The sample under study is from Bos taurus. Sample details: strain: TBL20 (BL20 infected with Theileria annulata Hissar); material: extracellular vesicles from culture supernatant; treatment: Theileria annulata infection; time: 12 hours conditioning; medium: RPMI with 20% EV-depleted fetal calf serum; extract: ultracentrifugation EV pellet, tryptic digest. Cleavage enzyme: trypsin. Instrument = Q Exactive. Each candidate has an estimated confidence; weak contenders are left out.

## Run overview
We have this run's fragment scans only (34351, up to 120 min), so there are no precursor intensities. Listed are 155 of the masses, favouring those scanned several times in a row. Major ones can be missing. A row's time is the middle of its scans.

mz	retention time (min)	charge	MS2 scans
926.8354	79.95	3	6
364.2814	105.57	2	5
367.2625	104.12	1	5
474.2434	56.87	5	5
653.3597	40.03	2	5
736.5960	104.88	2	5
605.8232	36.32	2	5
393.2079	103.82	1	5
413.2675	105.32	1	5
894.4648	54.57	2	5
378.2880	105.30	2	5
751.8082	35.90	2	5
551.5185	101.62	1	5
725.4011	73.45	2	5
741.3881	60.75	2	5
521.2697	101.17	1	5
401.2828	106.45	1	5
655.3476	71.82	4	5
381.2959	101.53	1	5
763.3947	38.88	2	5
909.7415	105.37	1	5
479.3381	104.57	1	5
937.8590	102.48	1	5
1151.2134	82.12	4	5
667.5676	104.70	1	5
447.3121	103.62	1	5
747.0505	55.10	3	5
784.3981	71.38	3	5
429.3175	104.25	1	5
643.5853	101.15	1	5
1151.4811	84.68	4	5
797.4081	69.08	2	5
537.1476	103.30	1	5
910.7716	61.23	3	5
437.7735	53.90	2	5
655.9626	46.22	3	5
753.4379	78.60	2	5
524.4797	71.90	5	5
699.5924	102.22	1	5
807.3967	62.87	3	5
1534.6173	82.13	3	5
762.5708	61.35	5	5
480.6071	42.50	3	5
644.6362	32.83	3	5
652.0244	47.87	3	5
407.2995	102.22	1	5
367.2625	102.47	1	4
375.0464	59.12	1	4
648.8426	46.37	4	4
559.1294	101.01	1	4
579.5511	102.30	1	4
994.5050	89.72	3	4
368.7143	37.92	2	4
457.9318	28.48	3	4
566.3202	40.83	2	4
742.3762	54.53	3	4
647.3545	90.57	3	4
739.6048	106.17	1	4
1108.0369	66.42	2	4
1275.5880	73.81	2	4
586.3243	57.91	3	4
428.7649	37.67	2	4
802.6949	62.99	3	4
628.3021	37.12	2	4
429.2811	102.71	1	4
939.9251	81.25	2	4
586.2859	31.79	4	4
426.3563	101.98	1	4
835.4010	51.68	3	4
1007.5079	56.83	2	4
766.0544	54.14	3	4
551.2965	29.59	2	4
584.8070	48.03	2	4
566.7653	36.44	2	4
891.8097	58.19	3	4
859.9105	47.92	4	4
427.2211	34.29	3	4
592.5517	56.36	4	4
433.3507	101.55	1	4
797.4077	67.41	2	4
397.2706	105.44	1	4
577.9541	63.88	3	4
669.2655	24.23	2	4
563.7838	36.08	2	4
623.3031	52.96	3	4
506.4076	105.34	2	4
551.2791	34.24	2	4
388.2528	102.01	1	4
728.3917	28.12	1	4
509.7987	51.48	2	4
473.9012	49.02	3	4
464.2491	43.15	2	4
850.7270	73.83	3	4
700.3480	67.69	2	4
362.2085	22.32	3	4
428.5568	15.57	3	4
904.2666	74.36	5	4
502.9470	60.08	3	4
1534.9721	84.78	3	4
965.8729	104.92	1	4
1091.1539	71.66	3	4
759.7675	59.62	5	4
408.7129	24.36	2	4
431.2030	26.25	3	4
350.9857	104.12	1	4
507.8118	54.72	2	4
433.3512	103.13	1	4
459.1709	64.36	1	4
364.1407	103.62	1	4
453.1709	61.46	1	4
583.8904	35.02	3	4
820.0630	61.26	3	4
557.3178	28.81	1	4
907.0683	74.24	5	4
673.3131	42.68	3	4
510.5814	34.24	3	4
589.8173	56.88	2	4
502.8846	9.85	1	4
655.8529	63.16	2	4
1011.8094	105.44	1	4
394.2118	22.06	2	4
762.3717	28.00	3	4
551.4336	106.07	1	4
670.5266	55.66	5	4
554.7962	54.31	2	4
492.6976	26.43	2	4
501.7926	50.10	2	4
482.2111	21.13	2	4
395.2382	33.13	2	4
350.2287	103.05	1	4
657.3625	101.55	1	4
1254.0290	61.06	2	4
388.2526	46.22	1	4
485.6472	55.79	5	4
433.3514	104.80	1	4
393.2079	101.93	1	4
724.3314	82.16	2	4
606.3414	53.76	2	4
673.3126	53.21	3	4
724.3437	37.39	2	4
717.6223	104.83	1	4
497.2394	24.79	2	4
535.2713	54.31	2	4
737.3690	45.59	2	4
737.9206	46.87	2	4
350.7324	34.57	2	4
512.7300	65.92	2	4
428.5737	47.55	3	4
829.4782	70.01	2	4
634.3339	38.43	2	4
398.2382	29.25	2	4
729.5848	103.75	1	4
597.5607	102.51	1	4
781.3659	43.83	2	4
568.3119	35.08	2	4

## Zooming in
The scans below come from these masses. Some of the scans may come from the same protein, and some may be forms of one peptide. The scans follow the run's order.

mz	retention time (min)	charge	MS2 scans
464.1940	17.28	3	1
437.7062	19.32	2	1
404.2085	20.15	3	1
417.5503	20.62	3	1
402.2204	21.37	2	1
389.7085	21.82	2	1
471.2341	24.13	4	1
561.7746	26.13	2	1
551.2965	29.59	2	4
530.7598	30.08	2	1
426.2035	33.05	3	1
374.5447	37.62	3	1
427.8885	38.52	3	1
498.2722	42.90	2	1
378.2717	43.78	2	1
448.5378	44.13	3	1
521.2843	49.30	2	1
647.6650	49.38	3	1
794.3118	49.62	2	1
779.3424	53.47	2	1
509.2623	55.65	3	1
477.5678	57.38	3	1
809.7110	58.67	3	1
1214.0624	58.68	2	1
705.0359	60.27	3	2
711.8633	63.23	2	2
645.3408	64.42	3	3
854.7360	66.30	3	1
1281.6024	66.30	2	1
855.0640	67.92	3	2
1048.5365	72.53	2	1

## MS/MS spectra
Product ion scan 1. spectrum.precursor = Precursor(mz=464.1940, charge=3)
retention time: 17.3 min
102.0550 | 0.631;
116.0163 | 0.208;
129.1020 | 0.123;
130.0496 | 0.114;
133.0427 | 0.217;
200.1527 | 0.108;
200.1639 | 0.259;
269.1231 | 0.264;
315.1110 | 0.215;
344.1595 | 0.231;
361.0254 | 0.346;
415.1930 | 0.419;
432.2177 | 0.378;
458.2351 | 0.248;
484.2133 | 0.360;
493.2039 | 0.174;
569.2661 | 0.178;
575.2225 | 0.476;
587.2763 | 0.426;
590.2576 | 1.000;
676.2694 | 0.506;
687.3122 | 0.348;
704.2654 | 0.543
Potential peptides:
- REEC[Carbamidomethyl]EPPGC[Carbamidomethyl]EK (0.99)
From: Receptor-type tyrosine-protein phosphatase C (PTPRC, A0AAA9S9Q3)
Marked peaks:
| m/z | ion |
|---|---|
| 493.20 | y4 |
| 590.26 | y5 |
| 687.31 | y6 |
| 344.16 | y6++ |
| 415.19 | b3 |
| 575.22 | b4 |
| 704.27 | b5 |
| 129.10 | y1-H2O |
| 269.12 | b2-NH3 |
| 676.27 | a5 |
| 315.11 | internal PGC[Carbamidomethyl] |
| 102.06 | immonium E |
| 133.04 | immonium C(cam) |

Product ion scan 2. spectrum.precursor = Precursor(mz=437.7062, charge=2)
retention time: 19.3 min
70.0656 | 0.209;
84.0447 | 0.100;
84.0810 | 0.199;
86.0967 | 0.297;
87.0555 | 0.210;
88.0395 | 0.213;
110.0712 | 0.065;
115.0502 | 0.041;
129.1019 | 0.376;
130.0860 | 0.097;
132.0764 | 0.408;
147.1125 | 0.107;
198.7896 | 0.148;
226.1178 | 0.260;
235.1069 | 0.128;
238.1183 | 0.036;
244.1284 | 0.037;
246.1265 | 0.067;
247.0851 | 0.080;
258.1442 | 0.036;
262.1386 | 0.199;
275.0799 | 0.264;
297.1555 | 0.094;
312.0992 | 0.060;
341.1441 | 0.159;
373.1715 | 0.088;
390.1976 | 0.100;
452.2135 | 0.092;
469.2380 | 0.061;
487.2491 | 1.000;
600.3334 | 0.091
Potential peptides:
- NC[Carbamidomethyl]IPQDK (0.99)
From: Receptor-type tyrosine-protein phosphatase C (PTPRC, A0AAA9S9Q3)
Marked peaks:
| m/z | ion |
|---|---|
| 147.11 | y1 |
| 262.14 | y2 |
| 390.20 | y3 |
| 487.25 | y4 |
| 244.13 | y4++ |
| 600.33 | y5 |
| 275.08 | b2 |
| 129.10 | y1-H2O |
| 130.09 | y1-NH3 |
| 373.17 | y3-NH3 |
| 469.24 | y4-H2O |
| 87.06 | a1 |
| 247.09 | a2 |
| 226.12 | internal PQ |
| 341.14 | internal PQD |
| 70.07 | immonium P |
| 84.04 | immonium Q-NH3 |
| 84.08 | immonium K-NH3 |
| 86.10 | immonium L/I |
| 88.04 | immonium D |

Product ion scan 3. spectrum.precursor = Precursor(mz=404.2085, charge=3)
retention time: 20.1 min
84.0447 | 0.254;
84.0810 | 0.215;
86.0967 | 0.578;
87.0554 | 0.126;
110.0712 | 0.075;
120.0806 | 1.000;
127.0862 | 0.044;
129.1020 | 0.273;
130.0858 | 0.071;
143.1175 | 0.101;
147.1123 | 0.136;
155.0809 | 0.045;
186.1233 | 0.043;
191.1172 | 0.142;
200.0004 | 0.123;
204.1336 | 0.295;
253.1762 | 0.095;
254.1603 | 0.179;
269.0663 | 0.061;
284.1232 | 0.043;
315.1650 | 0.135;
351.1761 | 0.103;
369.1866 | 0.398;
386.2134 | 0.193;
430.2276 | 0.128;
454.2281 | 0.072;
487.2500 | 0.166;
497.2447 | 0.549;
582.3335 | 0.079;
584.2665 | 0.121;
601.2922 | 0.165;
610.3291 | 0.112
Potential peptides:
- RPDQLNGPEGK (0.99)
From: Receptor-type tyrosine-protein phosphatase C (PTPRC, A0AAA9S9Q3)
Marked peaks:
| m/z | ion |
|---|---|
| 147.11 | y1 |
| 204.13 | y2 |
| 430.23 | y4 |
| 487.25 | y5 |
| 601.29 | y6 |
| 254.16 | b2 |
| 369.19 | b3 |
| 497.24 | b4 |
| 610.33 | b5 |
| 129.10 | y1-H2O |
| 130.09 | y1-NH3 |
| 186.12 | y2-H2O |
| 315.17 | y3-H2O |
| 584.27 | y6-NH3 |
| 351.18 | b3-H2O |
| 582.33 | a5 |
| 127.09 | internal GP-CO |
| 155.08 | internal GP |
| 284.12 | internal GPE |
| 454.23 | internal PDQL |
| 84.04 | immonium E-H2O |
| 84.08 | immonium K-NH3 |
| 86.10 | immonium L/I |
| 87.06 | immonium N |

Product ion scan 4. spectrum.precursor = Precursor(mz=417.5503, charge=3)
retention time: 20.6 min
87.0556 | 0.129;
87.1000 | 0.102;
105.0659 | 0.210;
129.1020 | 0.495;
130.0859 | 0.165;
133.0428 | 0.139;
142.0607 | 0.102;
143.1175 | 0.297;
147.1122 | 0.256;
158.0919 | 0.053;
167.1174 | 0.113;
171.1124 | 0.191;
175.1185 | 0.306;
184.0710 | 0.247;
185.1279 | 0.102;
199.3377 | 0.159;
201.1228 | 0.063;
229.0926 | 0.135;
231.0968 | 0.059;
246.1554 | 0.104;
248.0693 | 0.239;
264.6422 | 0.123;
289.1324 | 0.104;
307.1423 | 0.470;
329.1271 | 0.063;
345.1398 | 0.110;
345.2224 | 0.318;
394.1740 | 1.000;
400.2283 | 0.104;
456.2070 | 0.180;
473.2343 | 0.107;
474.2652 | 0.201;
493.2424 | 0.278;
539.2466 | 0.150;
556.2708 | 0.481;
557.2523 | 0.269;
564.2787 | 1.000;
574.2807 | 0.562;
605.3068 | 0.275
Potential peptides:
- KTENTIAVSC[Carbamidomethyl]K (0.99)
From: Receptor-type tyrosine-protein phosphatase C (PTPRC, A0AAA9S9Q3)
Marked peaks:
| m/z | ion |
|---|---|
| 147.11 | y1 |
| 307.14 | y2 |
| 394.17 | y3 |
| 493.24 | y4 |
| 564.28 | y5 |
| 473.23 | b4 |
| 574.28 | b5 |
| 129.10 | y1-H2O |
| 130.09 | y1-NH3 |
| 289.13 | y2-H2O |
| 456.21 | b4-NH3 |
| 556.27 | b5-H2O |
| 557.25 | b5-NH3 |
| 143.12 | internal AV-CO |
| 171.11 | internal AV |
| 185.13 | internal IA |
| 231.10 | internal TE |
| 248.07 | internal SC[Carbamidomethyl] |
| 345.14 | internal TEN |
| 87.06 | immonium N |
| 133.04 | immonium C(cam) |

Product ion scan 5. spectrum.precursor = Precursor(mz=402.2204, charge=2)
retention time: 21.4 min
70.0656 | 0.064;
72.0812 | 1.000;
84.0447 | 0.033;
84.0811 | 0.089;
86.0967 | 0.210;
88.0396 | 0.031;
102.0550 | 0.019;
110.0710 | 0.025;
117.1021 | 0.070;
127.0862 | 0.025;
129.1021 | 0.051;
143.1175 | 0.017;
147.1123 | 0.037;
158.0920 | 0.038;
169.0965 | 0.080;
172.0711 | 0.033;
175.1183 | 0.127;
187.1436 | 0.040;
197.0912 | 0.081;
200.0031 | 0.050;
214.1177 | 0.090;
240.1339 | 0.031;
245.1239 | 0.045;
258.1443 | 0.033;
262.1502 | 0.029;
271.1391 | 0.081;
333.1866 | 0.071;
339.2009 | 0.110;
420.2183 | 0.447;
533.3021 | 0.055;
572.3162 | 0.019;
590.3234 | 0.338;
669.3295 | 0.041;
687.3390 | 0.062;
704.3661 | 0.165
Potential peptides:
- VNGLSASR (0.99)
From: Receptor-type tyrosine-protein phosphatase C (PTPRC, A0AAA9S9Q3)
Marked peaks:
| m/z | ion |
|---|---|
| 175.12 | y1 |
| 262.15 | y2 |
| 333.19 | y3 |
| 420.22 | y4 |
| 533.30 | y5 |
| 590.32 | y6 |
| 704.37 | y7 |
| 214.12 | b2 |
| 271.14 | b3 |
| 158.09 | y1-NH3 |
| 245.12 | y2-NH3 |
| 572.32 | y6-H2O |
| 687.34 | y7-NH3 |
| 197.09 | b2-NH3 |
| 172.07 | internal NG |
| 240.13 | internal GLS-H2O |
| 258.14 | internal GLS |
| 72.08 | immonium V |
| 86.10 | immonium L/I |

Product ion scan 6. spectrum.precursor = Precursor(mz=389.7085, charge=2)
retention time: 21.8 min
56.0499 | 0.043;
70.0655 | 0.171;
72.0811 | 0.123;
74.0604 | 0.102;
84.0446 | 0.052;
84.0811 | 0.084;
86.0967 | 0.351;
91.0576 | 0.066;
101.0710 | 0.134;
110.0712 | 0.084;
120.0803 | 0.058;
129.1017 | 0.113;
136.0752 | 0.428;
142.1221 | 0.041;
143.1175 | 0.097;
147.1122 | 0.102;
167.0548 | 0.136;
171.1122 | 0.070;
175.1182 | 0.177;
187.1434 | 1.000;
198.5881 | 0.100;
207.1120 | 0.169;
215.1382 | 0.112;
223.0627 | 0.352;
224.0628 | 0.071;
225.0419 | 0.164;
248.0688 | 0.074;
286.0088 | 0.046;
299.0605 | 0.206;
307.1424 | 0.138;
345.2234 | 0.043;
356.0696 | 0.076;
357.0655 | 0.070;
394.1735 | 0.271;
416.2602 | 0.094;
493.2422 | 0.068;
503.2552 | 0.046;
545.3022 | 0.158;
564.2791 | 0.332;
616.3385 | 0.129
Compared with scan 4, the neutral mass is about 472.23 Da lighter. Shared peaks include that scan's y1, y2, y3, y4 and y5.
Potential peptides:
- TIAVSC[Carbamidomethyl]K (0.98)
From: Receptor-type tyrosine-protein phosphatase C (PTPRC, A0AAA9S9Q3)
Marked peaks:
| m/z | ion |
|---|---|
| 147.11 | y1 |
| 307.14 | y2 |
| 394.17 | y3 |
| 493.24 | y4 |
| 564.28 | y5 |
| 215.14 | b2 |
| 129.10 | y1-H2O |
| 74.06 | a1 |
| 187.14 | a2 |
| 143.12 | internal AV-CO |
| 171.11 | internal AV |
| 248.07 | internal SC[Carbamidomethyl] |
| 72.08 | immonium V |
| 84.08 | immonium K-NH3 |
| 86.10 | immonium L/I |

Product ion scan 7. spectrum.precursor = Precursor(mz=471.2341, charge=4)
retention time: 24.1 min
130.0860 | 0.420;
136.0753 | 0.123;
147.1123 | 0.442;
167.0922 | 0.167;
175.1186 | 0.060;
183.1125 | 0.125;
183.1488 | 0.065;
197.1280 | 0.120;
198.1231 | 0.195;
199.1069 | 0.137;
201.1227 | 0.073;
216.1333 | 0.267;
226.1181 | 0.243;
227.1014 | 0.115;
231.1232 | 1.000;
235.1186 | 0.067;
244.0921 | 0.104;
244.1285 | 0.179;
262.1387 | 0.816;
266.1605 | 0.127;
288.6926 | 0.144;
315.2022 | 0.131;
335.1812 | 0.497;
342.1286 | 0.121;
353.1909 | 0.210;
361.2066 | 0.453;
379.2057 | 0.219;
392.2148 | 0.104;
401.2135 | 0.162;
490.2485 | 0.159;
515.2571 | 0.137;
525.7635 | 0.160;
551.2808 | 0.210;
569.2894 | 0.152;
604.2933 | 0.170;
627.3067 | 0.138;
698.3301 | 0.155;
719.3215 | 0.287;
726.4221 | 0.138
Potential peptides:
- SKHPEDKVEIDNEVDK (0.99)
From: Receptor-type tyrosine-protein phosphatase C (PTPRC, A0AAA9S9Q3)
Marked peaks:
| m/z | ion |
|---|---|
| 147.11 | y1 |
| 262.14 | y2 |
| 361.21 | y3 |
| 490.25 | y4 |
| 604.29 | y5 |
| 719.32 | y6 |
| 216.13 | b2 |
| 353.19 | b3 |
| 525.76 | b9++ |
| 130.09 | y1-NH3 |
| 244.13 | y2-H2O |
| 198.12 | b2-H2O |
| 199.11 | b2-NH3 |
| 335.18 | b3-H2O |
| 227.10 | internal PE |
| 235.12 | internal HP |
| 244.09 | internal NE |
| 266.16 | internal KH |
| 342.13 | internal PED |
| 569.29 | internal PEDKV |
| 698.33 | internal PEDKVE |

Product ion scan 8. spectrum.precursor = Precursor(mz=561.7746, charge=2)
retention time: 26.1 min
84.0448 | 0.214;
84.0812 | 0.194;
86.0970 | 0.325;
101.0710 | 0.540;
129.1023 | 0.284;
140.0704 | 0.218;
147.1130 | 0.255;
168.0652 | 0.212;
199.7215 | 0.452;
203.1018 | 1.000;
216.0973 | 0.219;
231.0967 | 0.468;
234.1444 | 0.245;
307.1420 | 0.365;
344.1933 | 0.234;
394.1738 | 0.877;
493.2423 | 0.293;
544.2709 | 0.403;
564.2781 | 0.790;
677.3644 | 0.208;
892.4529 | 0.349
Against scan 4, this peptide measures about 128.09 Da lighter. Recurring here: scan 4's y1, y2, y3, y4 and y5.
Potential peptides:
- TENTIAVSC[Carbamidomethyl]K (0.99)
From: Receptor-type tyrosine-protein phosphatase C (PTPRC, A0AAA9S9Q3)
Marked peaks:
| m/z | ion |
|---|---|
| 147.11 | y1 |
| 307.14 | y2 |
| 394.17 | y3 |
| 493.24 | y4 |
| 564.28 | y5 |
| 677.36 | y6 |
| 892.45 | y8 |
| 231.10 | b2 |
| 129.10 | y1-H2O |
| 203.10 | a2 |
| 216.10 | internal NT |
| 84.04 | immonium E-H2O |
| 84.08 | immonium K-NH3 |
| 86.10 | immonium L/I |

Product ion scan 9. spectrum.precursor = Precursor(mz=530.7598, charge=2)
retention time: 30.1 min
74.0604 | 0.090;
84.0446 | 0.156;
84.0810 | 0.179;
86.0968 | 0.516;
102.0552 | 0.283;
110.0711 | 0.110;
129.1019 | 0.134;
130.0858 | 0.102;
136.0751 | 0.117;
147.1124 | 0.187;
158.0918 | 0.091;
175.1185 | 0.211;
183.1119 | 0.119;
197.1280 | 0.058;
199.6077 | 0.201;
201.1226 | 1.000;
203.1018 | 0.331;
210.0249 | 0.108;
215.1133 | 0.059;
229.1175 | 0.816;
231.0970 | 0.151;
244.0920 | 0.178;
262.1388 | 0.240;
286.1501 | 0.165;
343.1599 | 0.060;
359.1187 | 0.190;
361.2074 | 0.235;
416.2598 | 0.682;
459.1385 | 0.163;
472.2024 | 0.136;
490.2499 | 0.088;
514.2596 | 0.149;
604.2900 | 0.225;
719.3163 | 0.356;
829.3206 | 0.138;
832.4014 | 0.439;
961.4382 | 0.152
Compared with scan 7, this peptide measures about 821.40 Da lighter. Recurring here: that scan's y1, y2, y3, y4, y5 and y6.
Potential peptides:
- VEIDNEVDK (0.99)
From: Receptor-type tyrosine-protein phosphatase C (PTPRC, A0AAA9S9Q3)
Marked peaks:
| m/z | ion |
|---|---|
| 147.11 | y1 |
| 262.14 | y2 |
| 361.21 | y3 |
| 490.25 | y4 |
| 604.29 | y5 |
| 719.32 | y6 |
| 832.40 | y7 |
| 961.44 | y8 |
| 229.12 | b2 |
| 129.10 | y1-H2O |
| 130.09 | y1-NH3 |
| 201.12 | a2 |
| 244.09 | internal NE |
| 343.16 | internal IDN |
| 359.12 | internal DNE |
| 472.20 | internal EIDN |
| 84.04 | immonium E-H2O |
| 84.08 | immonium K-NH3 |
| 86.10 | immonium L/I |
| 102.06 | immonium E |

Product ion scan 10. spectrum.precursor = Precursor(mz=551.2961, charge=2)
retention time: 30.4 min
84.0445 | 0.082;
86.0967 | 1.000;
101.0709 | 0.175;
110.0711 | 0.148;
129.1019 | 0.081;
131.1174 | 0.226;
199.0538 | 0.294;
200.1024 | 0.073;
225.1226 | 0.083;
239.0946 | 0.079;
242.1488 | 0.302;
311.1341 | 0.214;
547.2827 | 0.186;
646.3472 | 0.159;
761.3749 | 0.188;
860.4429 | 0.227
Potential peptides:
- IQVDVGGGQTK (0.90)
From: Endoplasmic reticulum chaperone BiP (HSPA5, Q0VCX2)
Marked peaks:
| m/z | ion |
|---|---|
| 547.28 | y6 |
| 646.35 | y7 |
| 761.37 | y8 |
| 860.44 | y9 |
| 242.15 | b2 |
| 129.10 | y1-H2O |
| 225.12 | b2-NH3 |
| 84.04 | immonium Q-NH3 |
| 86.10 | immonium L/I |
| 101.07 | immonium Q |

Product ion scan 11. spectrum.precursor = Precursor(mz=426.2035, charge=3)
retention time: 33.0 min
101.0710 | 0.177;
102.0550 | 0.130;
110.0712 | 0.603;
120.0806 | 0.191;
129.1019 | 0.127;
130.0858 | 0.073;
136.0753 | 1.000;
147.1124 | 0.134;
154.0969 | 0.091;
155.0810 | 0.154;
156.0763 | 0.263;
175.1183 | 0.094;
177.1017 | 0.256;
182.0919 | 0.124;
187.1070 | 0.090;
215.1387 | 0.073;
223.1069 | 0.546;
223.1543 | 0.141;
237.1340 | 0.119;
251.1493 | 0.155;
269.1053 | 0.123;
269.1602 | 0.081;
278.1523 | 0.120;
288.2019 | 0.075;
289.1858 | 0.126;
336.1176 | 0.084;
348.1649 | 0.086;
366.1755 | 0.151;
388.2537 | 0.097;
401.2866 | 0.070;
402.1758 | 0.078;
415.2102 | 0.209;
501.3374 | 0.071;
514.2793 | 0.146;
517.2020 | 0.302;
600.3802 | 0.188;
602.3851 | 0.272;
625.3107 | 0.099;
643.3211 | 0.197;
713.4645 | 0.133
Potential peptides:
- QAYGDVEVHMK (0.99)
From: Receptor-type tyrosine-protein phosphatase C (PTPRC, A0AAA9S9Q3)
Marked peaks:
| m/z | ion |
|---|---|
| 147.11 | y1 |
| 278.15 | y2 |
| 415.21 | y3 |
| 514.28 | y4 |
| 643.32 | y5 |
| 129.10 | y1-H2O |
| 130.09 | y1-NH3 |
| 625.31 | y5-H2O |
| 182.09 | b2-H2O |
| 402.18 | b4-H2O |
| 517.20 | b5-H2O |
| 101.07 | a1 |
| 237.13 | internal VH |
| 269.11 | internal HM |
| 336.12 | internal YGD |
| 348.16 | internal EVH-H2O |
| 366.18 | internal EVH |
| 102.06 | immonium E |
| 110.07 | immonium H |
| 136.08 | immonium Y |
Likely also present: SYTLVAAK [z=2] - y3 289.19, y4 388.25, y5 501.34, y6 602.39

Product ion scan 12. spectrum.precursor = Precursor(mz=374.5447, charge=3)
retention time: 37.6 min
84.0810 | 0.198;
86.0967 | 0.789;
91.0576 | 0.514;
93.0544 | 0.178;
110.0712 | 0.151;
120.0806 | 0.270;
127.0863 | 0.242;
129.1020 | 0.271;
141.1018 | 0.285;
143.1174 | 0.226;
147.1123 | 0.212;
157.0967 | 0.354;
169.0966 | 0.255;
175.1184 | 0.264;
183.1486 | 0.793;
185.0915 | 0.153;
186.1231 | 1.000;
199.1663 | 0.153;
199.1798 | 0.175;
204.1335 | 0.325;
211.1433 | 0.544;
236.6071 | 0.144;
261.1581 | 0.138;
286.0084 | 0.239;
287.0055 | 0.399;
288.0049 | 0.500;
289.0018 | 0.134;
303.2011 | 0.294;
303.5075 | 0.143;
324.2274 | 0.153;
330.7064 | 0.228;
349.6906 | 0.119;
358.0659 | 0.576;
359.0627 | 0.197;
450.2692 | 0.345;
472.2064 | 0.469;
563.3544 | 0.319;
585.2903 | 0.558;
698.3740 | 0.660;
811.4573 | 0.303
Potential peptides:
- NVPLLIHC[Carbamidomethyl]R (0.99)
From: Receptor-type tyrosine-protein phosphatase C (PTPRC, A0AAA9S9Q3)
Marked peaks:
| m/z | ion |
|---|---|
| 175.12 | y1 |
| 472.21 | y3 |
| 236.61 | y3++ |
| 585.29 | y4 |
| 698.37 | y5 |
| 349.69 | y5++ |
| 811.46 | y6 |
| 303.51 | y7+++ |
| 186.12 | a2 |
| 324.23 | internal PLL |
| 86.10 | immonium L/I |
| 110.07 | immonium H |

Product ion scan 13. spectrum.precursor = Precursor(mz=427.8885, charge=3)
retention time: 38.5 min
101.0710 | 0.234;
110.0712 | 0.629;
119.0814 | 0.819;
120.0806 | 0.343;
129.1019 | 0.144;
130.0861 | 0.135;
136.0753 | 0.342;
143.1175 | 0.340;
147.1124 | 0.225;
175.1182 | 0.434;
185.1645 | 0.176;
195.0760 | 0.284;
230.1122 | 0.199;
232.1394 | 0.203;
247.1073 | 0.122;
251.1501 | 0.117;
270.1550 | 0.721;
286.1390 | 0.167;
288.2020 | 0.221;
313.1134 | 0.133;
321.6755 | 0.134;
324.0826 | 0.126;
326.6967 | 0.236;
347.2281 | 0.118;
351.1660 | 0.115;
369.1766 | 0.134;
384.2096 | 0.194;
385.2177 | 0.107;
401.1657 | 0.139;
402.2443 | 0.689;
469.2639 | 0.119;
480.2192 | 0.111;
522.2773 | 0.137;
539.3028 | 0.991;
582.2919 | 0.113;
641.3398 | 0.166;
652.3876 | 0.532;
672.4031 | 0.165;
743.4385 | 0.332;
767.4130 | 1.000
Potential peptides:
- TQDGIDLHNLR (0.99)
From: Receptor-type tyrosine-protein phosphatase C (PTPRC, A0AAA9S9Q3)
Marked peaks:
| m/z | ion |
|---|---|
| 175.12 | y1 |
| 288.20 | y2 |
| 402.24 | y3 |
| 539.30 | y4 |
| 270.16 | y4++ |
| 652.39 | y5 |
| 326.70 | y5++ |
| 767.41 | y6 |
| 384.21 | y6++ |
| 469.26 | y8++ |
| 230.11 | b2 |
| 385.22 | y3-NH3 |
| 522.28 | y4-NH3 |
| 582.29 | y10-NH3++ |
| 251.15 | internal LH |
| 286.14 | internal DGI |
| 401.17 | internal DGID |
| 480.22 | internal DLHN |
| 101.07 | immonium Q |
| 110.07 | immonium H |

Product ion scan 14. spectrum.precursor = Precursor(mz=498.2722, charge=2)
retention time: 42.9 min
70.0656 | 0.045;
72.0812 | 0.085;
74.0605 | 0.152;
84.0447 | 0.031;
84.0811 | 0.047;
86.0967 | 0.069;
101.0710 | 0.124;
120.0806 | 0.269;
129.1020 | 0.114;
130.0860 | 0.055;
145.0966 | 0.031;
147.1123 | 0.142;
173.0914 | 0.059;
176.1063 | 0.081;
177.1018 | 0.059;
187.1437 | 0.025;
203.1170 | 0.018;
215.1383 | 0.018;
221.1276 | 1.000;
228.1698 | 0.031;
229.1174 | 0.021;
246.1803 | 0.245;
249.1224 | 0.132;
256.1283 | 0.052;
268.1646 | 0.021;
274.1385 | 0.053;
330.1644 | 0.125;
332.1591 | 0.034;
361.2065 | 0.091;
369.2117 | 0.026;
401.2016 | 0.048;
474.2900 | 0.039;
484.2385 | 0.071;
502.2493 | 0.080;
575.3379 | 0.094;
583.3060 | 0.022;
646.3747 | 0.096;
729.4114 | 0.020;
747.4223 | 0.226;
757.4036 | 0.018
Potential peptides:
- TFTATLDVK (0.99)
From: Receptor-type tyrosine-protein phosphatase C (PTPRC, A0AAA9S9Q3)
Marked peaks:
| m/z | ion |
|---|---|
| 147.11 | y1 |
| 246.18 | y2 |
| 361.21 | y3 |
| 474.29 | y4 |
| 575.34 | y5 |
| 646.37 | y6 |
| 747.42 | y7 |
| 249.12 | b2 |
| 129.10 | y1-H2O |
| 130.09 | y1-NH3 |
| 228.17 | y2-H2O |
| 729.41 | y7-H2O |
| 332.16 | b3-H2O |
| 74.06 | a1 |
| 221.13 | a2 |
| 145.10 | internal TA-CO |
| 173.09 | internal TA |
| 187.14 | internal TL-CO |
| 215.14 | internal TL |
| 229.12 | internal LD |
| 256.13 | internal TAT-H2O |
| 274.14 | internal TAT |
| 330.16 | internal TLD |
| 401.20 | internal ATLD |
| 72.08 | immonium V |
| 84.08 | immonium K-NH3 |
| 86.10 | immonium L/I |
| 120.08 | immonium F |

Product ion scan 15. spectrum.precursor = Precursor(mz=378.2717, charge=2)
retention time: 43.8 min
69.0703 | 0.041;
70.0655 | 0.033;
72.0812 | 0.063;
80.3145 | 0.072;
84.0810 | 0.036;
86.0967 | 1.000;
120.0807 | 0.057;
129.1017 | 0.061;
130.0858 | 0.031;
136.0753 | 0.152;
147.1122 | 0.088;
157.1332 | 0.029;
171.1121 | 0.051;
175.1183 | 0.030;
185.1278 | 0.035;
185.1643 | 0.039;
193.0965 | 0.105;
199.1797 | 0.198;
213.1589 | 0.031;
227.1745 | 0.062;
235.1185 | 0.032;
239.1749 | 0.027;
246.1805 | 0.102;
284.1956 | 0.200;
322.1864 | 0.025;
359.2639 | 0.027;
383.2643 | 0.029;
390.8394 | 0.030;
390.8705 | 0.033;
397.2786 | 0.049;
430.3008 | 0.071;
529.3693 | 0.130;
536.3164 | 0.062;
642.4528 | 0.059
Potential peptides:
- ILVAIVK (0.98)
From: 26S proteasome non-ATPase regulatory subunit 12 (PSMD12, Q2KJ25)
Marked peaks:
| m/z | ion |
|---|---|
| 147.11 | y1 |
| 246.18 | y2 |
| 359.26 | y3 |
| 430.30 | y4 |
| 529.37 | y5 |
| 642.45 | y6 |
| 227.17 | b2 |
| 397.28 | b4 |
| 129.10 | y1-H2O |
| 130.09 | y1-NH3 |
| 199.18 | a2 |
| 157.13 | internal AI-CO |
| 171.11 | internal VA |
| 185.13 | internal AI |
| 185.16 | internal LV-CO |
| 213.16 | internal LV |
| 284.20 | internal LVA |
| 383.26 | internal VAIV |
| 72.08 | immonium V |
| 84.08 | immonium K-NH3 |
| 86.10 | immonium L/I |

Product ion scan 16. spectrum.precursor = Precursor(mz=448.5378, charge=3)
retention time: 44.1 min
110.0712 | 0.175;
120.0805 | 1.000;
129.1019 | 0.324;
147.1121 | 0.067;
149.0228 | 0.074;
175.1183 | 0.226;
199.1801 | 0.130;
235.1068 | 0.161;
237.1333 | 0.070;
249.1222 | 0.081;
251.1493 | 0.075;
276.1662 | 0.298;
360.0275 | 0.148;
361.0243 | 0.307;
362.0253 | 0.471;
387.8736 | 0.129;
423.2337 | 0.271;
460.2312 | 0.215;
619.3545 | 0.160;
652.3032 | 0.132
Potential peptides: not identified

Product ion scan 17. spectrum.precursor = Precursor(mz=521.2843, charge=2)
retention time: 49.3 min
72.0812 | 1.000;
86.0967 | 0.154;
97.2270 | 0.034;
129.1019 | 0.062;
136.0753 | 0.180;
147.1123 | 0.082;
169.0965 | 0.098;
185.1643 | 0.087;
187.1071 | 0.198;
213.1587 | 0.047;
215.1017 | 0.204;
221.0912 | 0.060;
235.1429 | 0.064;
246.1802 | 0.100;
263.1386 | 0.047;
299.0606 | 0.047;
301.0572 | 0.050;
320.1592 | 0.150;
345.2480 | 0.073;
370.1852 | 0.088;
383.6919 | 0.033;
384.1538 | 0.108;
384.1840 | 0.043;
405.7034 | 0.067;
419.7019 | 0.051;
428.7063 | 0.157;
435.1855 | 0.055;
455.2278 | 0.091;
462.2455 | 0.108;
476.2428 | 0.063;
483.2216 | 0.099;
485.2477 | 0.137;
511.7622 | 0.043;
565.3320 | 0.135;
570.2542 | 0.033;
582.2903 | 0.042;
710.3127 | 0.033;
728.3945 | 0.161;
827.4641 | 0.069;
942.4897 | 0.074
Potential peptides:
- VDVYGYVVK (0.99)
From: Receptor-type tyrosine-protein phosphatase C (PTPRC, A0AAA9S9Q3)
Marked peaks:
| m/z | ion |
|---|---|
| 147.11 | y1 |
| 246.18 | y2 |
| 345.25 | y3 |
| 565.33 | y5 |
| 728.39 | y6 |
| 827.46 | y7 |
| 942.49 | y8 |
| 215.10 | b2 |
| 129.10 | y1-H2O |
| 187.11 | a2 |
| 221.09 | internal YG |
| 235.14 | internal VY-CO |
| 263.14 | internal VY |
| 320.16 | internal VYG |
| 384.15 | internal YGY |
| 435.19 | internal DVYG |
| 483.22 | internal VYGY |
| 72.08 | immonium V |
| 136.08 | immonium Y |

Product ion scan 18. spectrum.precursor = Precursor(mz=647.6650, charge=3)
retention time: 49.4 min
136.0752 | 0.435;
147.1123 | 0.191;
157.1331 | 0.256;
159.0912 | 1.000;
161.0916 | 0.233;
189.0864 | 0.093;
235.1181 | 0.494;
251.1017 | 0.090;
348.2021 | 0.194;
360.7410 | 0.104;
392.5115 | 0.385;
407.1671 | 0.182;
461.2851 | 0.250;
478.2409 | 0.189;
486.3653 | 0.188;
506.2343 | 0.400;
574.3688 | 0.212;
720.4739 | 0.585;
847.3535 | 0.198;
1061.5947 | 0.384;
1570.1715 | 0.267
Potential peptides:
- TSWPDHGVPEDPHLLLK (0.90)
From: Receptor-type tyrosine-protein phosphatase C (PTPRC, A0AAA9S9Q3)
Marked peaks:
| m/z | ion |
|---|---|
| 147.11 | y1 |
| 486.37 | y4 |
| 720.47 | y6 |
| 360.74 | y6++ |
| 1061.59 | y9 |
| 189.09 | b2 |
| 161.09 | a2 |
| 235.12 | internal PH |
| 348.20 | internal PHL |
| 407.17 | internal PDHG |
| 461.29 | internal PHLL |
| 506.23 | internal PDHGV |
| 574.37 | internal PHLLL |
| 159.09 | immonium W |

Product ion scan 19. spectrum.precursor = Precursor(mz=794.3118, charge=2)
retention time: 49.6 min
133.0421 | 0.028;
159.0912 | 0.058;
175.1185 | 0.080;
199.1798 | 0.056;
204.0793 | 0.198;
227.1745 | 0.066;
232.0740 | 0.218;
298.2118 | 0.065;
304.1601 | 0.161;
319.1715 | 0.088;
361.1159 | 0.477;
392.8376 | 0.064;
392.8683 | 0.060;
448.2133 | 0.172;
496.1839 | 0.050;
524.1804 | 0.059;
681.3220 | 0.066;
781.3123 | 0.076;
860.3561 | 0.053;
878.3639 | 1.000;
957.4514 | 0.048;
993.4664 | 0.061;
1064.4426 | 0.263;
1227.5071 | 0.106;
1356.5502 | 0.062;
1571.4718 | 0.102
Potential peptides:
- C[Carbamidomethyl]AEYWPSMDEGSR (0.99)
From: Receptor-type tyrosine-protein phosphatase C (PTPRC, A0AAA9S9Q3)
Marked peaks:
| m/z | ion |
|---|---|
| 175.12 | y1 |
| 319.17 | y3 |
| 448.21 | y4 |
| 781.31 | y7 |
| 878.36 | y8 |
| 1064.44 | y9 |
| 1227.51 | y10 |
| 1356.55 | y11 |
| 232.07 | b2 |
| 361.12 | b3 |
| 524.18 | b4 |
| 860.36 | y8-H2O |
| 133.04 | a1 |
| 204.08 | a2 |
| 496.18 | a4 |
| 159.09 | immonium W |

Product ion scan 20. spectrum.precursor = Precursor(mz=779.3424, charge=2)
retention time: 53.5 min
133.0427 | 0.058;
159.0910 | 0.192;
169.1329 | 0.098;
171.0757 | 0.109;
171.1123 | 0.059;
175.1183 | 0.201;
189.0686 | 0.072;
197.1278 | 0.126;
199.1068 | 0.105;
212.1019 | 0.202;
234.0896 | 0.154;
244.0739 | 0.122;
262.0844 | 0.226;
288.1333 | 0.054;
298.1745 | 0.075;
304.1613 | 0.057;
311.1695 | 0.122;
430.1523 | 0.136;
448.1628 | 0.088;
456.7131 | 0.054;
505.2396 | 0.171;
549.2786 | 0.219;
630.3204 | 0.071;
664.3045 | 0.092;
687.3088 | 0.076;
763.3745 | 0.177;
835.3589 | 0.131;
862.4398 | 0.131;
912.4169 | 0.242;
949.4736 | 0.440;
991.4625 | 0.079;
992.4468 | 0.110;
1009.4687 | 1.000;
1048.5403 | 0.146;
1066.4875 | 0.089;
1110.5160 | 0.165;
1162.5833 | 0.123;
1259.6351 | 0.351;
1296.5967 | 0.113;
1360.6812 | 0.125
Potential peptides:
- C[Carbamidomethyl]TWTPPQSYFDR (0.99)
From: Receptor-type tyrosine-protein phosphatase C (PTPRC, A0AAA9S9Q3)
Marked peaks:
| m/z | ion |
|---|---|
| 175.12 | y1 |
| 687.31 | y5 |
| 912.42 | y7 |
| 456.71 | y7++ |
| 1009.47 | y8 |
| 505.24 | y8++ |
| 1110.52 | y9 |
| 1296.60 | y10 |
| 262.08 | b2 |
| 448.16 | b3 |
| 991.46 | y8-H2O |
| 992.45 | y8-NH3 |
| 244.07 | b2-H2O |
| 430.15 | b3-H2O |
| 133.04 | a1 |
| 234.09 | a2 |
| 171.11 | internal TP-CO |
| 199.11 | internal TP |
| 288.13 | internal TW |
| 159.09 | immonium W |
Likely also present: VPTPNVSVVDLTC[Carbamidomethyl]R [z=2] - b2 197.13, b3 298.17, y4 549.28, y5 664.30, y6 763.37, y7 862.44, y8 949.47, y9 1048.54, y10 1162.58, y11 1259.64, y12 1360.68

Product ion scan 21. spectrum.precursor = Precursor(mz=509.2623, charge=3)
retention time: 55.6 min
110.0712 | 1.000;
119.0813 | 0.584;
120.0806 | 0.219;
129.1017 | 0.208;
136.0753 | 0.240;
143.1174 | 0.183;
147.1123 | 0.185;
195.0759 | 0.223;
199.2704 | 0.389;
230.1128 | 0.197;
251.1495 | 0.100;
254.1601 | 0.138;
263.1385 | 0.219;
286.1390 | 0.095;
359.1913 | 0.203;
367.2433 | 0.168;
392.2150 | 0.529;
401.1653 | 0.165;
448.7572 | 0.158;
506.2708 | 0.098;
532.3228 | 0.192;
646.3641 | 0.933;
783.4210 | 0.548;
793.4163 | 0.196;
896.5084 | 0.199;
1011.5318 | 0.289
Against scan 13, the neutral mass is about 244.12 Da heavier. Recurring here: that scan's b2. Moved by the same mass, divided by the ion's charge: scan 13's y2 to 532.32 (y4 here), y3 to 646.36 (y5 here), y4 to 783.42 (y6 here), y4++ to 392.22 (y6++ here), y5 to 896.51 (y7 here).
Potential peptides:
- TQDGIDLHNLRPF (0.99)
From: Receptor-type tyrosine-protein phosphatase C (PTPRC, A0AAA9S9Q3)
Marked peaks:
| m/z | ion |
|---|---|
| 263.14 | y2 |
| 532.32 | y4 |
| 646.36 | y5 |
| 783.42 | y6 |
| 392.22 | y6++ |
| 896.51 | y7 |
| 448.76 | y7++ |
| 1011.53 | y8 |
| 506.27 | y8++ |
| 230.11 | b2 |
| 251.15 | internal LH |
| 254.16 | internal RP |
| 286.14 | internal DGI |
| 367.24 | internal LRP |
| 401.17 | internal DGID |
| 110.07 | immonium H |
| 120.08 | immonium F |

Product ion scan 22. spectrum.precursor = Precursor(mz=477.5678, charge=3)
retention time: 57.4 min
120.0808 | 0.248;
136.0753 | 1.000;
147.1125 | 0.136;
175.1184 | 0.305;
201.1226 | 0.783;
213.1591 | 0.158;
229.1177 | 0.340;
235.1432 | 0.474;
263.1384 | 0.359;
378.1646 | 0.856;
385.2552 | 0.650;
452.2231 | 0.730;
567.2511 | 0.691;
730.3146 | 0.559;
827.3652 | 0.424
Potential peptides:
- YVDILPYDYNR (0.99)
From: Receptor-type tyrosine-protein phosphatase C (PTPRC, A0AAA9S9Q3)
Marked peaks:
| m/z | ion |
|---|---|
| 175.12 | y1 |
| 452.22 | y3 |
| 567.25 | y4 |
| 730.31 | y5 |
| 827.37 | y6 |
| 263.14 | b2 |
| 378.16 | b3 |
| 235.14 | a2 |
| 201.12 | internal DI-CO |
| 229.12 | internal DI |
| 136.08 | immonium Y |

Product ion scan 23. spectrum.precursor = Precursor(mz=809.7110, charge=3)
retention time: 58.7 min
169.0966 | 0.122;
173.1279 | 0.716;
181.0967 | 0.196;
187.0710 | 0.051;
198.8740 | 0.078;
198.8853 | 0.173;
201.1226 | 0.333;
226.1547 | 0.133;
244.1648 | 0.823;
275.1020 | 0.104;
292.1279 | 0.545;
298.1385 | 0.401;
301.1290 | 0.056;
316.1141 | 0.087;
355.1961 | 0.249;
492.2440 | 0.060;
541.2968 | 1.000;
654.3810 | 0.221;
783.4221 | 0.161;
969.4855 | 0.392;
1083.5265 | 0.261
Potential peptides:
- TVYQYQFNNWNGEELPAEPK (0.90)
From: Receptor-type tyrosine-protein phosphatase C (PTPRC, A0AAA9S9Q3)
Marked peaks:
| m/z | ion |
|---|---|
| 244.16 | y2 |
| 541.30 | y5 |
| 654.38 | y6 |
| 783.42 | y7 |
| 969.49 | y9 |
| 1083.53 | y10 |
| 201.12 | b2 |
| 492.24 | b4 |
| 226.15 | y2-H2O |
| 355.20 | y3-H2O |
| 173.13 | a2 |
| 169.10 | internal PA |
| 187.07 | internal GE |
| 292.13 | internal YQ |
| 298.14 | internal PAE |
| 301.13 | internal NW |
| 316.11 | internal GEE |

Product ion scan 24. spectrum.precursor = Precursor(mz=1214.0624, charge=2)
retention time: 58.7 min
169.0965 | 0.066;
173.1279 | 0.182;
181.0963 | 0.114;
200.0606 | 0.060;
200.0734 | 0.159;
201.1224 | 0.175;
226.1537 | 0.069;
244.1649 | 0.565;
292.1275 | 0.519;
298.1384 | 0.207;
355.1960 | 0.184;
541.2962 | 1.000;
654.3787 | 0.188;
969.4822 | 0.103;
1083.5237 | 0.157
Same neutral mass as scan 23, at another charge and at about the same time. Recurring here: that scan's b2, y2, y5, y6, y9 and y10.
Potential peptides:
- TVYQYQFNNWNGEELPAEPK (0.90)
From: Receptor-type tyrosine-protein phosphatase C (PTPRC, A0AAA9S9Q3)
Marked peaks:
| m/z | ion |
|---|---|
| 244.16 | y2 |
| 541.30 | y5 |
| 654.38 | y6 |
| 969.48 | y9 |
| 1083.52 | y10 |
| 201.12 | b2 |
| 226.15 | y2-H2O |
| 355.20 | y3-H2O |
| 173.13 | a2 |
| 169.10 | internal PA |
| 292.13 | internal YQ |
| 298.14 | internal PAE |

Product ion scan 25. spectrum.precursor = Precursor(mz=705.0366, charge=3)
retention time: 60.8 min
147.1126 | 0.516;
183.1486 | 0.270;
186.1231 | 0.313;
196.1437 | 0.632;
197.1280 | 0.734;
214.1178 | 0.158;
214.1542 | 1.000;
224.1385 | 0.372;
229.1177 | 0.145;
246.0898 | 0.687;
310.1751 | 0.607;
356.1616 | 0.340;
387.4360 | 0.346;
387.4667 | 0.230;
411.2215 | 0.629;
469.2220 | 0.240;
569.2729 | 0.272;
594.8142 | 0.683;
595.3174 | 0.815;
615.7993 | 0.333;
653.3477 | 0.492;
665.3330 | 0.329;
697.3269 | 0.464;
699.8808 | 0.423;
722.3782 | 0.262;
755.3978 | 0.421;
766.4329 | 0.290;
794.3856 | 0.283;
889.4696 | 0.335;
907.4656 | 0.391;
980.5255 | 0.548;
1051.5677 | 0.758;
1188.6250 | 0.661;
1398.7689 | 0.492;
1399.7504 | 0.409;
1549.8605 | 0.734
Potential peptides:
- QLMNVEPIHADVLLETYK (0.99)
From: Receptor-type tyrosine-protein phosphatase C (PTPRC, A0AAA9S9Q3)
Marked peaks:
| m/z | ion |
|---|---|
| 147.11 | y1 |
| 310.18 | y2 |
| 411.22 | y3 |
| 653.35 | y5 |
| 766.43 | y6 |
| 980.53 | y8 |
| 1051.57 | y9 |
| 1188.63 | y10 |
| 594.81 | y10++ |
| 1398.77 | y12 |
| 699.88 | y12++ |
| 755.40 | y13-H2O++ |
| 224.14 | b2-H2O |
| 356.16 | b3-NH3 |
| 469.22 | b4-H2O |
| 569.27 | b5-NH3 |
| 697.33 | b6-H2O |
| 794.39 | b7-H2O |
| 907.47 | b8-H2O |
| 615.80 | b11-H2O++ |
| 665.33 | b12-H2O++ |
| 214.15 | a2 |
| 186.12 | internal NV-CO |
| 214.12 | internal NV |
| 229.12 | internal VE |
| 246.09 | internal MN |
| 595.32 | y10++ isotope |

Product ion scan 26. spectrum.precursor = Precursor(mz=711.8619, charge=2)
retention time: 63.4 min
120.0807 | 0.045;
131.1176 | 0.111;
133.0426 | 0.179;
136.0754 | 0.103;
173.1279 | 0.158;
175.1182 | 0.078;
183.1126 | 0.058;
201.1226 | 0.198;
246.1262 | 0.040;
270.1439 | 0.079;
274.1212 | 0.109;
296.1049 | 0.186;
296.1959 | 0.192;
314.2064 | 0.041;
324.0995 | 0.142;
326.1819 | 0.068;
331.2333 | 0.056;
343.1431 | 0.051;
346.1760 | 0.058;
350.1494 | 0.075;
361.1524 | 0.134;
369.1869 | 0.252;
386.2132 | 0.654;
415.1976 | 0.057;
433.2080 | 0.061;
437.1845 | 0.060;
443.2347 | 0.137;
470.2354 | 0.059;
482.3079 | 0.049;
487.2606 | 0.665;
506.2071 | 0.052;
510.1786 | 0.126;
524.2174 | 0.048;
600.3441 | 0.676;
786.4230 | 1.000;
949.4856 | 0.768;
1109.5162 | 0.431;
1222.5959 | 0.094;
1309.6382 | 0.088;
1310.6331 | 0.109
Potential peptides:
- ISLC[Carbamidomethyl]YWITPGGR (0.99)
From: Receptor-type tyrosine-protein phosphatase C (PTPRC, A0AAA9S9Q3)
Marked peaks:
| m/z | ion |
|---|---|
| 175.12 | y1 |
| 386.21 | y4 |
| 487.26 | y5 |
| 600.34 | y6 |
| 786.42 | y7 |
| 949.49 | y8 |
| 1109.52 | y9 |
| 1222.60 | y10 |
| 1309.64 | y11 |
| 201.12 | b2 |
| 314.21 | b3 |
| 369.19 | y4-NH3 |
| 470.24 | y5-NH3 |
| 183.11 | b2-H2O |
| 296.20 | b3-H2O |
| 173.13 | a2 |
| 246.13 | internal LC[Carbamidomethyl]-CO |
| 274.12 | internal LC[Carbamidomethyl] |
| 296.10 | internal C[Carbamidomethyl]Y-CO |
| 324.10 | internal C[Carbamidomethyl]Y |
| 343.14 | internal SLC[Carbamidomethyl]-H2O |
| 350.15 | internal YW |
| 361.15 | internal SLC[Carbamidomethyl] |
| 437.18 | internal LC[Carbamidomethyl]Y |
| 510.18 | internal C[Carbamidomethyl]YW |
| 524.22 | internal SLC[Carbamidomethyl]Y |
| 133.04 | immonium C(cam) |
| 136.08 | immonium Y |
| 1310.63 | y11 isotope |

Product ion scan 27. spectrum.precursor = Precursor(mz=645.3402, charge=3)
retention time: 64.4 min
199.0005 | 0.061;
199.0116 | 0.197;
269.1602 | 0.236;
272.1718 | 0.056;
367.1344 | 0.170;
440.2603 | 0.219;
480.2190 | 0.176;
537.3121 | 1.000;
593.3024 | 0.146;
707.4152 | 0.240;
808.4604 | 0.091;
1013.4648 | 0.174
Potential peptides:
- DNHLLGTFDLTGIPPAPR (0.99)
From: Endoplasmic reticulum chaperone BiP (HSPA5, Q0VCX2)
Marked peaks:
| m/z | ion |
|---|---|
| 272.17 | y2 |
| 440.26 | y4 |
| 537.31 | y5 |
| 269.16 | y5++ |
| 707.42 | y7 |
| 808.46 | y8 |
| 367.13 | b3 |
| 480.22 | b4 |
| 593.30 | b5 |
| 1013.46 | b9 |

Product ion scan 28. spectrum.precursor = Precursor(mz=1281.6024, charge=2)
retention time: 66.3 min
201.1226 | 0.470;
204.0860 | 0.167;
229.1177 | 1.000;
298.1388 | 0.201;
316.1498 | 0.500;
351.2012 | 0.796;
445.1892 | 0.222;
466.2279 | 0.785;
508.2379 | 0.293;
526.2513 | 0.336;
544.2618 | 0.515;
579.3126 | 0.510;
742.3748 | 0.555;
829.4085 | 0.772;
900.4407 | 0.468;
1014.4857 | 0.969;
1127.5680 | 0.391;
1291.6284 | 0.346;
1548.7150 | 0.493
Potential peptides:
- VELSDINGDAGSNYINASYIDGFK (0.90)
From: Receptor-type tyrosine-protein phosphatase C (PTPRC, A0AAA9S9Q3)
Marked peaks:
| m/z | ion |
|---|---|
| 351.20 | y3 |
| 466.23 | y4 |
| 579.31 | y5 |
| 742.37 | y6 |
| 829.41 | y7 |
| 900.44 | y8 |
| 1127.57 | y10 |
| 229.12 | b2 |
| 544.26 | b5 |
| 1548.72 | b15 |
| 526.25 | b5-H2O |
| 201.12 | a2 |
| 298.14 | internal LSD-H2O |
| 316.15 | internal LSD |
| 445.19 | internal ELSD |

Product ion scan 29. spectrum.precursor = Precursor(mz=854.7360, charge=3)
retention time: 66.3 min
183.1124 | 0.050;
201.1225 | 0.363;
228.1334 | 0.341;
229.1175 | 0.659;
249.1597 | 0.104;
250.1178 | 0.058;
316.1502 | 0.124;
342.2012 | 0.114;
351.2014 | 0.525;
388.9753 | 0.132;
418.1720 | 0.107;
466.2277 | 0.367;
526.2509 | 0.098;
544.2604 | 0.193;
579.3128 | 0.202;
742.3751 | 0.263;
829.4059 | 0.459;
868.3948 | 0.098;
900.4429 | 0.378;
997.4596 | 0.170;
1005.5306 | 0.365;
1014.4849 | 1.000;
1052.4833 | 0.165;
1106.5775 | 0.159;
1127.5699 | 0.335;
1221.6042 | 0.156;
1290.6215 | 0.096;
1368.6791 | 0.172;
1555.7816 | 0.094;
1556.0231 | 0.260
Same neutral mass as scan 28, in a different charge state and at about the same time. Shared peaks include scan 28's b5, y3, y4, y5, y6, y7, y8 and y10.
Potential peptides:
- VELSDINGDAGSNYINASYIDGFK (0.99)
From: Receptor-type tyrosine-protein phosphatase C (PTPRC, A0AAA9S9Q3)
Marked peaks:
| m/z | ion |
|---|---|
| 351.20 | y3 |
| 466.23 | y4 |
| 579.31 | y5 |
| 742.38 | y6 |
| 829.41 | y7 |
| 900.44 | y8 |
| 1127.57 | y10 |
| 1290.62 | y11 |
| 229.12 | b2 |
| 342.20 | b3 |
| 544.26 | b5 |
| 526.25 | b5-H2O |
| 201.12 | a2 |
| 316.15 | internal LSD |
Likely also present: INLFDTPLETQYVR [z=2] - b2 228.13, y8 1005.53, y9 1106.58, y10 1221.60, y11 1368.68

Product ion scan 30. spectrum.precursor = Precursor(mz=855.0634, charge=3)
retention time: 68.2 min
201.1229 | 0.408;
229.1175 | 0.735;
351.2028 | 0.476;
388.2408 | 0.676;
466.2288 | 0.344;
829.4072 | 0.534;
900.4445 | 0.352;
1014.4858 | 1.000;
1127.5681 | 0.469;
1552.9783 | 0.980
Relative to scan 28, the neutral mass is about 0.98 Da heavier. Recurring here: that scan's b2, y3, y4, y8 and y10.
Potential peptides:
- VELSDIN[Deamidated]GDAGSNYINASYIDGFK (0.80)
- VELSDINGDAGSN[Deamidated]YINASYIDGFK (0.10)
From: Receptor-type tyrosine-protein phosphatase C (PTPRC, A0AAA9S9Q3)
Marked peaks, assuming the first:
| m/z | ion |
|---|---|
| 351.20 | y3 |
| 466.23 | y4 |
| 900.44 | y8 |
| 1014.49 | y9 |
| 1127.57 | y10 |
| 229.12 | b2 |
| 201.12 | a2 |

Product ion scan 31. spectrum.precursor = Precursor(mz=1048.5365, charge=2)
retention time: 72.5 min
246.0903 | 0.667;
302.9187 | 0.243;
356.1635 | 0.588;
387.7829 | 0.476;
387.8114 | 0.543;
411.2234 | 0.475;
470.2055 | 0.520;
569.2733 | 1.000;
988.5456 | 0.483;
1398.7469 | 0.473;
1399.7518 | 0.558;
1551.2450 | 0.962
Potential peptides:
- [Gln->pyro-Glu]-QLMNVEPIHADVLLETYK (0.90)
From: Receptor-type tyrosine-protein phosphatase C (PTPRC, A0AAA9S9Q3)
Marked peaks:
| m/z | ion |
|---|---|
| 411.22 | y3 |
| 1398.75 | y12 |
| 356.16 | b3 |
| 470.21 | b4 |
| 569.27 | b5 |
| 246.09 | internal MN |
| 1399.75 | y12 isotope |

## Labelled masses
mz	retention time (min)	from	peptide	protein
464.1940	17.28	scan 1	REEC[Carbamidomethyl]EPPGC[Carbamidomethyl]EK	PTPRC
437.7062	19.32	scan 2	NC[Carbamidomethyl]IPQDK	PTPRC
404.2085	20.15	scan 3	RPDQLNGPEGK	PTPRC
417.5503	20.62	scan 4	KTENTIAVSC[Carbamidomethyl]K	PTPRC
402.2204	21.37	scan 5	VNGLSASR	PTPRC
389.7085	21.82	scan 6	TIAVSC[Carbamidomethyl]K	PTPRC
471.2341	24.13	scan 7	SKHPEDKVEIDNEVDK	PTPRC
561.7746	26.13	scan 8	TENTIAVSC[Carbamidomethyl]K	PTPRC
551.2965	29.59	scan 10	IQVDVGGGQTK	HSPA5
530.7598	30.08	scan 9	VEIDNEVDK	PTPRC
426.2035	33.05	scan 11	QAYGDVEVHMK	PTPRC
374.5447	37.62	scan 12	NVPLLIHC[Carbamidomethyl]R	PTPRC
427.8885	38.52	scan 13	TQDGIDLHNLR	PTPRC
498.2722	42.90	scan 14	TFTATLDVK	PTPRC
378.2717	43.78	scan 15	ILVAIVK	PSMD12
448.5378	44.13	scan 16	not assigned	-
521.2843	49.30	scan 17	VDVYGYVVK	PTPRC
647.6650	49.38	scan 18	TSWPDHGVPEDPHLLLK	PTPRC
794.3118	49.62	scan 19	C[Carbamidomethyl]AEYWPSMDEGSR	PTPRC
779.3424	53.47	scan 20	C[Carbamidomethyl]TWTPPQSYFDR	PTPRC
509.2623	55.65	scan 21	TQDGIDLHNLRPF	PTPRC
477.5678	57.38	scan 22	YVDILPYDYNR	PTPRC
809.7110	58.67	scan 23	TVYQYQFNNWNGEELPAEPK	PTPRC
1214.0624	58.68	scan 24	TVYQYQFNNWNGEELPAEPK	PTPRC
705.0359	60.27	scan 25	QLMNVEPIHADVLLETYK	PTPRC
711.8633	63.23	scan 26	ISLC[Carbamidomethyl]YWITPGGR	PTPRC
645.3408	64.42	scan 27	DNHLLGTFDLTGIPPAPR	HSPA5
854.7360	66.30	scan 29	VELSDINGDAGSNYINASYIDGFK	PTPRC
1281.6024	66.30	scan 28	VELSDINGDAGSNYINASYIDGFK	PTPRC
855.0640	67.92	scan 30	VELSDIN[Deamidated]GDAGSNYINASYIDGFK (uncertain)	PTPRC
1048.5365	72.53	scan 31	[Gln->pyro-Glu]-QLMNVEPIHADVLLETYK	PTPRC

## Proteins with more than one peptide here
- Scans 1, 2, 3, 4, 5, 6, 7, 8, 9, 11, 12, 13, 14, 17, 18, 19, 20, 21, 22, 23, 24, 25, 26, 28, 29, 30 and 31: 23 peptides of Receptor-type tyrosine-protein phosphatase C (PTPRC, A0AAA9S9Q3). These scans cover residues 272-291, 439-482, 517-546, 655-672, 712-746, 791-803, 846-862, 908-916, 1110-1120, 1145-1164, 1191-1199 and 1268-1283 of its 1334 residues.
- Scans 10 and 27: 2 peptides of Endoplasmic reticulum chaperone BiP (HSPA5, Q0VCX2). These scans cover residues 129-139 and 476-493 of its 655 residues.